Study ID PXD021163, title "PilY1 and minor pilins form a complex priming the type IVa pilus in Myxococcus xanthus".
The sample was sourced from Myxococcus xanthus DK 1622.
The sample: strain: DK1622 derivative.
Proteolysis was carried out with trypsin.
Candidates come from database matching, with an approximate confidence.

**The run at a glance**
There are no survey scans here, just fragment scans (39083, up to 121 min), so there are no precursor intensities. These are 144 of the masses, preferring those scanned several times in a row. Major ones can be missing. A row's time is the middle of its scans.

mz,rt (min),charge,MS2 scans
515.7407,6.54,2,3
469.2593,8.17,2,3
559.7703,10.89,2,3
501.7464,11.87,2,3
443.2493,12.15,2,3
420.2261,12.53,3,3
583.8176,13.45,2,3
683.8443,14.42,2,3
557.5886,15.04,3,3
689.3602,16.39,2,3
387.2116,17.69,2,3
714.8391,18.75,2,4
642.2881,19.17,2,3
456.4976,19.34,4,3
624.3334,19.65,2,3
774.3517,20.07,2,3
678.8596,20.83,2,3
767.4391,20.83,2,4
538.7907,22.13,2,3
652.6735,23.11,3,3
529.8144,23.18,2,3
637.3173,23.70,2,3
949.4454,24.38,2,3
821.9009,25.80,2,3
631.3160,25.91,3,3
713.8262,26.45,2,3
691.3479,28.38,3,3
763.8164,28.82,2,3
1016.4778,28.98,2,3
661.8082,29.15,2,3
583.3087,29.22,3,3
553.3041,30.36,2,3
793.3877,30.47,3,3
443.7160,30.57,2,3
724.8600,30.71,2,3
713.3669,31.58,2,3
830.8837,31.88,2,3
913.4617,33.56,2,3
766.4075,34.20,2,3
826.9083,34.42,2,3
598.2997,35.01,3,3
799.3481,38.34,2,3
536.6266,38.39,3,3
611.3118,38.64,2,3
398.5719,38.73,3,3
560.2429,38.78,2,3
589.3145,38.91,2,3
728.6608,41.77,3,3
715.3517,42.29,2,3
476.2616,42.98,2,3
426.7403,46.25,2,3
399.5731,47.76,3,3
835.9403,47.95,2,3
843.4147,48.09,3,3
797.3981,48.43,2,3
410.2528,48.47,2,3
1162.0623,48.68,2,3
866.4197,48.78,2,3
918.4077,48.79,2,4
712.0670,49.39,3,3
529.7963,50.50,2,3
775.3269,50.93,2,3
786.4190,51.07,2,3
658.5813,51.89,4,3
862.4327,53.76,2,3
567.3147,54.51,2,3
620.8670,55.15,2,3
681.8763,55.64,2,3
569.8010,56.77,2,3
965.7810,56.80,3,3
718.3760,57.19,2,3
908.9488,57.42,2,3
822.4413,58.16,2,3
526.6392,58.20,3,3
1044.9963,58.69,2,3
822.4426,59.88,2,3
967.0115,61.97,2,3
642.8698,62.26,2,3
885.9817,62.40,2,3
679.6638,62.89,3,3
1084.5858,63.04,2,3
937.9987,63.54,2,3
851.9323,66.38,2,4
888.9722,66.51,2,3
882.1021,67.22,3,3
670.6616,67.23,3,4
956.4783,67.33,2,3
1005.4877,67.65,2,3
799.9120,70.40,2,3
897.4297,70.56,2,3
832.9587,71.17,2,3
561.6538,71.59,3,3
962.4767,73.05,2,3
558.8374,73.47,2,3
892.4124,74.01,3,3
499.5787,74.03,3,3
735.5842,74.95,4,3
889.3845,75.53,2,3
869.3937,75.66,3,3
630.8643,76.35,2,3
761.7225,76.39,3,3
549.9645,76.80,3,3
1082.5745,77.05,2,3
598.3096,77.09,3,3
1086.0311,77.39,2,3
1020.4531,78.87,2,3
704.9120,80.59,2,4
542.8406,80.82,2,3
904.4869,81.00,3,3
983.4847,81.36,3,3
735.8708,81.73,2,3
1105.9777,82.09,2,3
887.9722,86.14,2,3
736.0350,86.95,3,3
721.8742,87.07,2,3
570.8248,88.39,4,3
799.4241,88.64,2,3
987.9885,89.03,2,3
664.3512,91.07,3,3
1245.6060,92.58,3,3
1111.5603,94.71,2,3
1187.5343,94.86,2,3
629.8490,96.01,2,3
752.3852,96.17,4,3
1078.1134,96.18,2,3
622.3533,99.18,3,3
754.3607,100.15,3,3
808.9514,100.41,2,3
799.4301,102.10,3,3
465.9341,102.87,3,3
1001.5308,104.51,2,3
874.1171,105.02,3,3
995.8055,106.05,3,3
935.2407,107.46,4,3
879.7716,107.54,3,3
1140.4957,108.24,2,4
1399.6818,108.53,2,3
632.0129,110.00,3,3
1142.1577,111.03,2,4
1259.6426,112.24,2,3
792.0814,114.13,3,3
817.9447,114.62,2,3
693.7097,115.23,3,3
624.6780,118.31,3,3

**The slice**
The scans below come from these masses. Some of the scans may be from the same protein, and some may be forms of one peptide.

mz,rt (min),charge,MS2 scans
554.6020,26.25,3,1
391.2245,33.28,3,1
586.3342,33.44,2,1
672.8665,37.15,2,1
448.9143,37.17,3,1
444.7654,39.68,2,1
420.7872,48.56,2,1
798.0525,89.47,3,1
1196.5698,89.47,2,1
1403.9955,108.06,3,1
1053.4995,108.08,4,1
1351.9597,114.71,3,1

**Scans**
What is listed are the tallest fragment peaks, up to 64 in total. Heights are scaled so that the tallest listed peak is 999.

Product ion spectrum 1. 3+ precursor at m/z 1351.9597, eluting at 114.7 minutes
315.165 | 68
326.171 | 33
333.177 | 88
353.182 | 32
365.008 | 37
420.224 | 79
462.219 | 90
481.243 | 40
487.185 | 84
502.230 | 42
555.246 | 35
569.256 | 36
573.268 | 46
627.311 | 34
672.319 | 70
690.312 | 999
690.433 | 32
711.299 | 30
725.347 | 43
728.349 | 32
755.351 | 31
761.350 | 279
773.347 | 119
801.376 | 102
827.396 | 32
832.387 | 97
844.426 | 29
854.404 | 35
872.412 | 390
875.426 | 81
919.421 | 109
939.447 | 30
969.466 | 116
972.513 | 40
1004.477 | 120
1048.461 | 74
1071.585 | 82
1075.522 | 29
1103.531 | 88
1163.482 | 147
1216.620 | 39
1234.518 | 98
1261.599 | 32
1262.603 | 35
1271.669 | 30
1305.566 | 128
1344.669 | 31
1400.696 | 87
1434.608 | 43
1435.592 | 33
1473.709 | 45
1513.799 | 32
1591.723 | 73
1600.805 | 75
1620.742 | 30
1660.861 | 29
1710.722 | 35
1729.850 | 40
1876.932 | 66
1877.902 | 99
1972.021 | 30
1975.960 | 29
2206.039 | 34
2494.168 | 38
Assignments: 333.177 = y3 +EGK; 462.219 = y4 +E; 690.312 = y6 +PM; 761.350 = y7 +A; 832.387 = y8 +A; 919.421 = y9 +S; 1048.461 = y10 +E; 1163.482 = y11 +D; 1234.518 = y12 +A; 1305.566 = y13 +A; 1434.608 = y14 +E; 1591.723 = y30^2; 801.376 = b8; 872.412 = b9 +A; 969.466 = b10 +P; 315.165 = y3-H2O; 854.404 = b9-H2O; 420.224 = internal-PPPQ; 481.243 = internal-PQGPT; 487.185 = internal-PMEE; 569.256 = internal-PEAAEA
ID: VFGPEAAEAPPPQGPTAEEVLQEFQEAADESAAPMEEGK
Conf.: good

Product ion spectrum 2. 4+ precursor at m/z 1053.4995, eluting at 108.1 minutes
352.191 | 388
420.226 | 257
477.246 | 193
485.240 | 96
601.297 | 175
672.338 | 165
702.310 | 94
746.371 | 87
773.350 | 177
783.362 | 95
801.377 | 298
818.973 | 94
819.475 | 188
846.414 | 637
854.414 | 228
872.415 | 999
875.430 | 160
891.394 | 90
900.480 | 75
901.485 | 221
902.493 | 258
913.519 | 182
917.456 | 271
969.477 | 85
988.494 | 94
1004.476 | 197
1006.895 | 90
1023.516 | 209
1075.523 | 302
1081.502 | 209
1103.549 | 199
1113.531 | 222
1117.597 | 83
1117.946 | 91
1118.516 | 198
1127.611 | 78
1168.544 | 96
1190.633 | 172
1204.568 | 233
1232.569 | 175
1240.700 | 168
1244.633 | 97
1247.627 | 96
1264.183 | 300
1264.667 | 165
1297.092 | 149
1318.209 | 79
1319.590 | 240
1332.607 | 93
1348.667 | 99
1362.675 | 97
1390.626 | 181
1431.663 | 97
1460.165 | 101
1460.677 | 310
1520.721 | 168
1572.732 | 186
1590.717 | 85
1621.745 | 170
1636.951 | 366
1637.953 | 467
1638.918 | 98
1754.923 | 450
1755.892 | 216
Assignments: 846.414 = y7; 917.456 = y8 +A; 988.494 = y9 +A; 1075.523 = y10 +S; 1204.568 = y11 +E; 1319.590 = y12 +D; 1390.626 = y13 +A; 1590.717 = y15 +EA; 1118.516 = y20^2; 1232.569 = y22^2 +EV; 1297.092 = y23^2 +E; 1332.607 = y24^2 +A; 1431.663 = y26^2 +PT; 1460.165 = y27^2 +G; 1572.732 = y29^2 +PQ; 1113.531 = y31^3 +PP; 601.297 = b6; 672.338 = b7 +A; 801.377 = b8 +E; 872.415 = b9 +A; 969.477 = b10 +P; 1348.667 = b14; 783.362 = b8-H2O; 854.414 = b9-H2O; 420.226 = internal-PPPQ; 477.246 = internal-PPPQG; 1460.677 = y27^2 M+1
ID: VFGPEAAEAPPPQGPTAEEVLQEFQEAADESAAPMEEGKR isolated at M+1
Conf.: firm

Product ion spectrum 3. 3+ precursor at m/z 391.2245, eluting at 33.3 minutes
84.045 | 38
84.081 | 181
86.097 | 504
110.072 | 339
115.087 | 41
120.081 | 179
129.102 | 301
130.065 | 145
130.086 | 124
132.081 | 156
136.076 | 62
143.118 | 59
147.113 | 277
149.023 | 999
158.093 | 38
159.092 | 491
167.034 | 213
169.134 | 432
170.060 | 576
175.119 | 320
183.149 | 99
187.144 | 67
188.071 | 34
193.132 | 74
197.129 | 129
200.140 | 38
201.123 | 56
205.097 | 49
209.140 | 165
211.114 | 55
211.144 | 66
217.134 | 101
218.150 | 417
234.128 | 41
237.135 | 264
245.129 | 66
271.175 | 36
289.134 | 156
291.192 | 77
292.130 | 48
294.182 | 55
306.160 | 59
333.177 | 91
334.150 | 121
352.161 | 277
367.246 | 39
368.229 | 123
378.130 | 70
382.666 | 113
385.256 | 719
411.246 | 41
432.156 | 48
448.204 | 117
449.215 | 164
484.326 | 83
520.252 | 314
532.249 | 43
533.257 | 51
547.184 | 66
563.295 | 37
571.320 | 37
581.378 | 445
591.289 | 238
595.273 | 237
Assignments: 175.119 = y1 +R; 385.256 = y3 +PL; 193.132 = y3^2; 484.326 = y4 +V; 581.378 = y5 +P; 291.192 = y5^2; 237.135 = b2 +HV; 352.161 = b3 +D; 449.215 = b4 +P; 520.252 = b5 +A; 591.289 = b6 +A; 158.093 = y1-NH3; 271.175 = y2-NH3; 367.246 = y3-H2O; 368.229 = y3-NH3; 334.150 = b3-H2O; 209.140 = a2; 563.295 = a6; 294.182 = internal-PVP; 86.097 = imm L/I; 110.072 = imm H
ID: HVDPAAPVPLR
Conf.: firm

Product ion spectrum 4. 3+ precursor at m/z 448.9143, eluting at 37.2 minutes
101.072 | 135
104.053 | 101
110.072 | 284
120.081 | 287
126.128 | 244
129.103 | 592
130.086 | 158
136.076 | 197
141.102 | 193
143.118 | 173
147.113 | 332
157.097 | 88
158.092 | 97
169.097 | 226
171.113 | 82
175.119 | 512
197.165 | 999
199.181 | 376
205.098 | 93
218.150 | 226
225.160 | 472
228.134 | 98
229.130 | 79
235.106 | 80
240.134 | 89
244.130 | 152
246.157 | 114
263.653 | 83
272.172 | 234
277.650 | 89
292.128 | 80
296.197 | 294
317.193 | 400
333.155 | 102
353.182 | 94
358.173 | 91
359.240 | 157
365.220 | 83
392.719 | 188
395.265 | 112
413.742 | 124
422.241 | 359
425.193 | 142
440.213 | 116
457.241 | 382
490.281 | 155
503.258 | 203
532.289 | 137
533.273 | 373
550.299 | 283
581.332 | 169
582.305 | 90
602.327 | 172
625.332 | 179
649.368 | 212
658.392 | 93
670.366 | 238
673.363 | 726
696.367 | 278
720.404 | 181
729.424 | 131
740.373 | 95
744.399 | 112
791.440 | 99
Assignments: 147.113 = y1 +K; 218.150 = y2 +A; 365.220 = y3 +F; 422.241 = y4 +G; 550.299 = y5 +Q; 649.368 = y6 +V; 720.404 = y7 +A; 791.440 = y8 +A; 244.130 = b2 +DK; 358.173 = b3 +N; 457.241 = b4 +V; 277.650 = b5^2 +P; 625.332 = b6 +A; 696.367 = b7 +A; 129.103 = y1-H2O; 130.086 = y1-NH3; 533.273 = y5-NH3; 440.213 = b4-NH3; 240.134 = internal-PAA; 333.155 = internal-QGF; 101.072 = imm Q; 120.081 = imm F
ID: DKNVPAAVQGFAK
Conf.: firm

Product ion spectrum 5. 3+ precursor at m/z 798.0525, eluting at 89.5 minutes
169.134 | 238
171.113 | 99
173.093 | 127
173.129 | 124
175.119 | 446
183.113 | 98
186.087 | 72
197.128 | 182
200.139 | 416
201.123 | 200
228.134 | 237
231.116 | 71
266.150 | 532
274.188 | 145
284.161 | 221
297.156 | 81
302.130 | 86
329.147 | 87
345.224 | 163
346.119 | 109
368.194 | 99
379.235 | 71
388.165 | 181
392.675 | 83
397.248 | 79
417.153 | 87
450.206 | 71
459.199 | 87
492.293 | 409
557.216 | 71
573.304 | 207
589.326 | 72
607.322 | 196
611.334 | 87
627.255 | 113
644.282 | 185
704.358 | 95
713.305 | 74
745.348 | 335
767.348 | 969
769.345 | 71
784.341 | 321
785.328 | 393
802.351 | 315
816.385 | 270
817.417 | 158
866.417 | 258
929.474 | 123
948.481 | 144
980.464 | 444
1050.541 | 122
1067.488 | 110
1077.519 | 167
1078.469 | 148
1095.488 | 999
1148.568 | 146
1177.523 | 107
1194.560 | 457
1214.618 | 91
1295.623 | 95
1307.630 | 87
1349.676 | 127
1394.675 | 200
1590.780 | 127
Assignments: 175.119 = y1 +R; 274.188 = y2 +V; 345.224 = y3 +A; 492.293 = y4 +F; 607.322 = y5 +D; 767.348 = y6 +C(+57.02); 866.417 = y7 +V; 980.464 = y8 +N; 1095.488 = y9 +D; 1194.560 = y10 +V; 1307.630 = y11 +L; 1394.675 = y12 +S; 1590.780 = y14 +PV; 228.134 = b2 +NL; 388.165 = b3 +C(+57.02); 459.199 = b4 +A; 644.282 = b6 +NA; 802.351 = b8 +SA; 1078.469 = y9-NH3; 1177.523 = y10-NH3; 627.255 = b6-NH3; 713.305 = b7-H2O; 784.341 = b8-H2O; 785.328 = b8-NH3; 1067.488 = b11-H2O; 200.139 = a2; 169.134 = internal-PV-CO; 171.113 = internal-AV; 173.129 = internal-SL-CO; 183.113 = internal-SL-H2O; 186.087 = internal-AN; 197.128 = internal-PV; 201.123 = internal-SL; 266.150 = internal-PVS-H2O; 284.161 = internal-PVS; 329.147 = internal-VDN; 346.119 = internal-C(+57.02)AN; 417.153 = internal-C(+57.02)ANA
ID: NLC(+57.02)ANASAPVSLVDNVC(+57.02)DFAVR
Conf.: firm

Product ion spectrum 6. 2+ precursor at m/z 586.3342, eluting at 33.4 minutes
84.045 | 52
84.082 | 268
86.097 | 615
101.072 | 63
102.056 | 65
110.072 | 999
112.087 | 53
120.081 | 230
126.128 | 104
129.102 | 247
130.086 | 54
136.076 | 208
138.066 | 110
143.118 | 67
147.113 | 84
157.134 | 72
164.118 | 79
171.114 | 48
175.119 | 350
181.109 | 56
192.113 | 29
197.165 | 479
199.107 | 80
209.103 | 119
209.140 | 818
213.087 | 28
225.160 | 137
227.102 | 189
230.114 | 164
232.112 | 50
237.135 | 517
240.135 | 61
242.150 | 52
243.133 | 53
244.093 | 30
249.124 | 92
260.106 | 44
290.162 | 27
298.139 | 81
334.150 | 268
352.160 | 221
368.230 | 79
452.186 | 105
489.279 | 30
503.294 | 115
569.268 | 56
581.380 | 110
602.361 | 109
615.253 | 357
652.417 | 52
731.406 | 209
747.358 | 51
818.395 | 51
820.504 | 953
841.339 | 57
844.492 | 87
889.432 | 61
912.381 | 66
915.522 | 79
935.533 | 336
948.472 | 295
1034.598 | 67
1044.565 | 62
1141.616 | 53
The same neutral mass as scan 3, at another charge and at about the same time. The peaks in common include that scan's b2, b3, y1 and y5.
Assignments: 175.119 = y1 +R; 581.380 = y5; 652.417 = y6 +A; 820.504 = y8 +PA; 935.533 = y9 +D; 1034.598 = y10 +V; 237.135 = b2 +HV; 352.160 = b3 +D; 368.230 = y3-NH3; 334.150 = b3-H2O; 209.140 = a2; 213.087 = internal-DP; 240.135 = internal-PAA; 86.097 = imm L/I; 110.072 = imm H; 112.087 = imm R-NH3
ID: HVDPAAPVPLR
Conf.: firm
Likely co-fragmented peptide: HADAGYPEAIEVAKER, 3+, precursor 585.96. Ions: 209.103 = b2; 452.186 = b5; 503.294 = y4; 602.361 = y5; 615.253 = b6; 731.406 = y6; 844.492 = y7; 912.381 = b9; 915.522 = y8; 1044.565 = y9; 1141.616 = y10

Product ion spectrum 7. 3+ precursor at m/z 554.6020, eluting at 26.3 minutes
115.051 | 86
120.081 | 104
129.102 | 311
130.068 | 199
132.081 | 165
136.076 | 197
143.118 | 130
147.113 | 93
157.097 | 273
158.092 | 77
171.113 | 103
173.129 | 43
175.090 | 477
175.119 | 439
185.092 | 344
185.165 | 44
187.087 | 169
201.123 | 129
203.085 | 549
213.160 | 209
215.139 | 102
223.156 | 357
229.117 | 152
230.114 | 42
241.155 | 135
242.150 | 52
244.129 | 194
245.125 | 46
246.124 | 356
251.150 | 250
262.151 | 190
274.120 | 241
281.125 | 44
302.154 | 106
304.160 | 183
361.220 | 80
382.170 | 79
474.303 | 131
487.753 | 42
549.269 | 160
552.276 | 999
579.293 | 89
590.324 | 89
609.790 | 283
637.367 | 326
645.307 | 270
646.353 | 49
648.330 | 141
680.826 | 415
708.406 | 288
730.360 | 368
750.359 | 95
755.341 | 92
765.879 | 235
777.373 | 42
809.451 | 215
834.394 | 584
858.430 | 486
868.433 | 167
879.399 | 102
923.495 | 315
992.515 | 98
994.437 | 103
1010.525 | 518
Assignments: no assignments
ID: no confident match

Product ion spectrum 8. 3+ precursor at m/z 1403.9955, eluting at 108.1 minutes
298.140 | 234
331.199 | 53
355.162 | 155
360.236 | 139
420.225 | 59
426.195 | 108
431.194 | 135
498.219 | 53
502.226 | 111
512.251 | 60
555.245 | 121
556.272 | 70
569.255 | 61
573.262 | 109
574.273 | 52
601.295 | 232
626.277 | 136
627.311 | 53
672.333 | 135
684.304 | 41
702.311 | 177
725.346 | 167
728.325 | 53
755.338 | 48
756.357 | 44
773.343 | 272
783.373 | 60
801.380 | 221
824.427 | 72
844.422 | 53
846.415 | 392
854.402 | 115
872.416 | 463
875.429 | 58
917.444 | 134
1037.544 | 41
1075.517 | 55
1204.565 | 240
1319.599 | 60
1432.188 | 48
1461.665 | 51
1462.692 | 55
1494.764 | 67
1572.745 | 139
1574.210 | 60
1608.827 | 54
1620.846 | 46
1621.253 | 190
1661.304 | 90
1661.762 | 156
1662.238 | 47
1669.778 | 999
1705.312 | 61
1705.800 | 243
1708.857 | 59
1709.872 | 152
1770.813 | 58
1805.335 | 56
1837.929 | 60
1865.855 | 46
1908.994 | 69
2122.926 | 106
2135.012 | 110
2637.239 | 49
Relative to scan 1, this peptide measures about 156.11 Da heavier. Recurring here: scan 1's b8 and b9. Moved by the same mass: that scan's y6 to 846.415 (y7 here), y7 to 917.444 (y8 here), y9 to 1075.517 (y10 here), y10 to 1204.565 (y11 here), y11 to 1319.599 (y12 here).
Assignments: 360.236 = y3 +GKR; 846.415 = y7; 917.444 = y8 +A; 1075.517 = y10 +SA; 1204.565 = y11 +E; 1319.599 = y12 +D; 1461.665 = y14 +AA; 1865.855 = y17 +FQE; 2122.926 = y19 +QE; 1572.745 = y29^2; 1621.253 = y30^2 +P; 1669.778 = y31^2 +P; 1705.312 = y32^2 +A; 1805.335 = y34^2 +AE; 601.295 = b6; 672.333 = b7 +A; 801.380 = b8 +E; 872.416 = b9 +A; 512.251 = b5-H2O; 783.373 = b8-H2O; 854.402 = b9-H2O; 844.422 = a9; 298.140 = internal-PEA; 355.162 = internal-GPEA; 420.225 = internal-PPPQ; 431.194 = internal-FGPE; 498.219 = internal-PEAAE; 569.255 = internal-PEAAEA
ID: VFGPEAAEAPPPQGPTAEEVLQEFQEAADESAAPMEEGKR
Conf.: good

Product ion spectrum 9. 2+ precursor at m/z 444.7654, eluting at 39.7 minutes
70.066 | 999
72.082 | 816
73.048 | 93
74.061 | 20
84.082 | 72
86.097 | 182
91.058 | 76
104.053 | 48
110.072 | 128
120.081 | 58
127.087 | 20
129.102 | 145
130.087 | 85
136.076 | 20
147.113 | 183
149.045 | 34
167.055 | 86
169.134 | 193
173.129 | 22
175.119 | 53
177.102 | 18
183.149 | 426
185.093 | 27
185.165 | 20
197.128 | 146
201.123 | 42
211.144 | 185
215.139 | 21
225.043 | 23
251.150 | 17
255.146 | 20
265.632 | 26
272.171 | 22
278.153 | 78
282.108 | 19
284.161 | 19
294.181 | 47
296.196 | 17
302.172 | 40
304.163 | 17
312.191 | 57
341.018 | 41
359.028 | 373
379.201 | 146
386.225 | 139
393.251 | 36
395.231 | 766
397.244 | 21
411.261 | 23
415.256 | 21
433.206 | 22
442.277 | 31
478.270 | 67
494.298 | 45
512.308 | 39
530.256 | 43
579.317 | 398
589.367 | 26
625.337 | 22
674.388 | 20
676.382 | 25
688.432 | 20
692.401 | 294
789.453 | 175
Assignments: 147.113 = y1 +K; 278.153 = y2 +M; 379.201 = y3 +T; 478.270 = y4 +V; 579.317 = y5 +T; 692.401 = y6 +L; 789.453 = y7 +P; 395.231 = y7^2; 197.128 = b2 +VP; 411.261 = b4 +LT; 129.102 = y1-H2O; 130.087 = y1-NH3; 674.388 = y6-H2O; 386.225 = y7-H2O^2; 393.251 = b4-H2O; 169.134 = a2; 173.129 = internal-TV-CO; 183.149 = internal-PL-CO; 201.123 = internal-TV; 211.144 = internal-PL; 215.139 = internal-LT; 284.161 = internal-TVT-H2O; 294.181 = internal-PLT-H2O; 302.172 = internal-TVT; 312.191 = internal-PLT; 415.256 = internal-LTVT; 512.308 = internal-PLTVT; 70.066 = imm P; 72.082 = imm V; 74.061 = imm T; 84.082 = imm K-NH3; 86.097 = imm L/I; 104.053 = imm M
ID: VPLTVTMK
Conf.: firm

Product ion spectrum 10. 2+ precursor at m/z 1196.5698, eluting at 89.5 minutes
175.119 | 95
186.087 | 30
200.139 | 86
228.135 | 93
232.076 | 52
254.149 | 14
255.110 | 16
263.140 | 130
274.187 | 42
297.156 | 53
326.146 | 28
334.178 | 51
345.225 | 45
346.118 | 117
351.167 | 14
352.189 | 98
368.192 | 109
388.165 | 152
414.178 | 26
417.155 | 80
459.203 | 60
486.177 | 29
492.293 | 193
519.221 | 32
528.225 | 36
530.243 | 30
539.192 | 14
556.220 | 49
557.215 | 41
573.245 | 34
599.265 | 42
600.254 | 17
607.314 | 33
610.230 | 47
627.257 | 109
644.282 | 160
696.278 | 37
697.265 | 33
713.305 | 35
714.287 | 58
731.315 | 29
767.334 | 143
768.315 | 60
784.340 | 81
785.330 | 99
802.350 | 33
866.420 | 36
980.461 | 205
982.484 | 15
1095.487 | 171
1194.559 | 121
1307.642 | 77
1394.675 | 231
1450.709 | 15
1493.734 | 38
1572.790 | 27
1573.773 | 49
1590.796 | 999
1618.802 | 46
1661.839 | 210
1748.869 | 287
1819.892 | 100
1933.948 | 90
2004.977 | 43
The same neutral mass as scan 5, at another charge and at about the same time. The peaks in common include scan 5's y5, y7, y8, y9, y10, y11, y12 and y14.
Assignments: 175.119 = y1 +R; 274.187 = y2 +V; 345.225 = y3 +A; 492.293 = y4 +F; 607.314 = y5 +D; 866.420 = y7 +VC(+57.02); 980.461 = y8 +N; 1095.487 = y9 +D; 1194.559 = y10 +V; 1307.642 = y11 +L; 1394.675 = y12 +S; 1493.734 = y13 +V; 1590.796 = y14 +P; 1661.839 = y15 +A; 1748.869 = y16 +S; 1819.892 = y17 +A; 1933.948 = y18 +N; 2004.977 = y19 +A; 228.135 = b2 +NL; 388.165 = b3 +C(+57.02); 459.203 = b4 +A; 573.245 = b5 +N; 644.282 = b6 +A; 731.315 = b7 +S; 802.350 = b8 +A; 1572.790 = y14-H2O; 1573.773 = y14-NH3; 556.220 = b5-NH3; 627.257 = b6-NH3; 713.305 = b7-H2O; 714.287 = b7-NH3; 784.340 = b8-H2O; 785.330 = b8-NH3; 200.139 = a2; 186.087 = internal-AN; 232.076 = internal-C(+57.02)A; 346.118 = internal-C(+57.02)AN; 417.155 = internal-C(+57.02)ANA
ID: NLC(+57.02)ANASAPVSLVDNVC(+57.02)DFAVR
Conf.: firm

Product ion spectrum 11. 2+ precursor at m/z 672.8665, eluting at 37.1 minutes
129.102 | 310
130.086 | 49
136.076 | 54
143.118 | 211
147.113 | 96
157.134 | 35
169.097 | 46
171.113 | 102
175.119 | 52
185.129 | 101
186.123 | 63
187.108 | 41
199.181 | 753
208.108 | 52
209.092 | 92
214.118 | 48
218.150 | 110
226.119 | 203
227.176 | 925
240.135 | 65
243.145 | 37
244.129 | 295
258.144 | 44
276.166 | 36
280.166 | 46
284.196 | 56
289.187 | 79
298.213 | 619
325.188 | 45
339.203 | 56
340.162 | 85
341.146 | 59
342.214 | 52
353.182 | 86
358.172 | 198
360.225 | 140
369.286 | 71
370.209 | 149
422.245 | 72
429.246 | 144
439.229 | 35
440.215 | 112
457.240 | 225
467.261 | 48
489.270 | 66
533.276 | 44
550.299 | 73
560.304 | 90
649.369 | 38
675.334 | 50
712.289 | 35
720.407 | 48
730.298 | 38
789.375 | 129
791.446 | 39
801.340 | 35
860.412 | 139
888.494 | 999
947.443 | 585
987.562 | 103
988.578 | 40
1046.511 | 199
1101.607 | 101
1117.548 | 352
The same neutral mass as scan 4, at another charge and at about the same time. Recurring here: scan 4's b4, y1, y2, y4, y5, y6, y7 and y8.
Assignments: 147.113 = y1 +K; 218.150 = y2 +A; 422.245 = y4 +GF; 550.299 = y5 +Q; 649.369 = y6 +V; 325.188 = y6^2; 720.407 = y7 +A; 791.446 = y8 +A; 888.494 = y9 +P; 987.562 = y10 +V; 1101.607 = y11 +N; 244.129 = b2 +DK; 358.172 = b3 +N; 457.240 = b4 +V; 129.102 = y1-H2O; 130.086 = y1-NH3; 533.276 = y5-NH3; 226.119 = b2-H2O; 340.162 = b3-H2O; 341.146 = b3-NH3; 439.229 = b4-H2O; 440.215 = b4-NH3; 429.246 = a4; 240.135 = internal-PAA; 339.203 = internal-VPAA; 342.214 = internal-KNV; 370.209 = internal-AAVQ; 467.261 = internal-PAAVQ
ID: DKNVPAAVQGFAK
Conf.: firm

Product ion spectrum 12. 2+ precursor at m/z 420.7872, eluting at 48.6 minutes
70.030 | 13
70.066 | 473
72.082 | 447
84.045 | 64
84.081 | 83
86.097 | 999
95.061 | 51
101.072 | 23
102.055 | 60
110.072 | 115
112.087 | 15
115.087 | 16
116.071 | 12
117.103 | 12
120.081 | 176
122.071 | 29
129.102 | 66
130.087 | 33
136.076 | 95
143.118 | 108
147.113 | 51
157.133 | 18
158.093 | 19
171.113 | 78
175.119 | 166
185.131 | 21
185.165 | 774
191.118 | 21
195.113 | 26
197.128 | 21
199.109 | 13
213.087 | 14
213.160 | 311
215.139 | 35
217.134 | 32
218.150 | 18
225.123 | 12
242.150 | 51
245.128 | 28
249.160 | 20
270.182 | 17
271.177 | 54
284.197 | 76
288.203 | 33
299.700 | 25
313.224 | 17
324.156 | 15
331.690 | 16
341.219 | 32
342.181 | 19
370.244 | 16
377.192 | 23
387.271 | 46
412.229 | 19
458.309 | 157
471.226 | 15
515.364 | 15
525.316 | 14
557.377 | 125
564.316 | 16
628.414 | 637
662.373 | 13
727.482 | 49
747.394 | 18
Assignments: 175.119 = y1 +R; 288.203 = y2 +I; 387.271 = y3 +V; 458.309 = y4 +A; 557.377 = y5 +V; 628.414 = y6 +A; 727.482 = y7 +V; 213.160 = b2 +LV; 284.197 = b3 +A; 158.093 = y1-NH3; 271.177 = y2-NH3; 370.244 = y3-NH3; 185.165 = a2; 143.118 = internal-VA-CO; 171.113 = internal-VA; 242.150 = internal-AVA; 270.182 = internal-VAV; 341.219 = internal-VAVA; 72.082 = imm V; 86.097 = imm L/I; 112.087 = imm R-NH3
ID: LVAVAVIR
Conf.: firm

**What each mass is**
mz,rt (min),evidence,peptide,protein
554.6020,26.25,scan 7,unlabelled,-
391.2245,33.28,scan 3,HVDPAAPVPLR,Uncharacterized protein (Q1D4U8)
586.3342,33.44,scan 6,HVDPAAPVPLR,Uncharacterized protein (Q1D4U8)
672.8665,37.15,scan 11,DKNVPAAVQGFAK,Uncharacterized protein (Q1D4U8)
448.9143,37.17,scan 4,DKNVPAAVQGFAK,Uncharacterized protein (Q1D4U8)
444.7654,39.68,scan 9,VPLTVTMK,Uncharacterized protein (Q1D4U8)
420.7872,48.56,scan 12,LVAVAVIR,Uncharacterized protein (Q1D4U8)
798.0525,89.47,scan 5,NLC(+57.02)ANASAPVSLVDNVC(+57.02)DFAVR,Uncharacterized protein (Q1D4U8)
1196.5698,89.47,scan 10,NLC(+57.02)ANASAPVSLVDNVC(+57.02)DFAVR,Uncharacterized protein (Q1D4U8)
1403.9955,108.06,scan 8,VFGPEAAEAPPPQGPTAEEVLQEFQEAADESAAPMEEGKR,Uncharacterized protein (Q1D4U8)
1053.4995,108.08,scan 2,VFGPEAAEAPPPQGPTAEEVLQEFQEAADESAAPMEEGKR isolated at M+1,Uncharacterized protein (Q1D4U8)
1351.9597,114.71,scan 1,VFGPEAAEAPPPQGPTAEEVLQEFQEAADESAAPMEEGK,Uncharacterized protein (Q1D4U8)

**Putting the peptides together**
- Scans 1, 2, 3, 4, 5, 6, 8, 9, 10, 11 and 12: 7 peptides of Uncharacterized protein (MXAN_4150, Q1D4U8). These scans cover residues 30-40, 159-180, 198-237, 274-281, 329-336 and 352-364 of its 377 residues.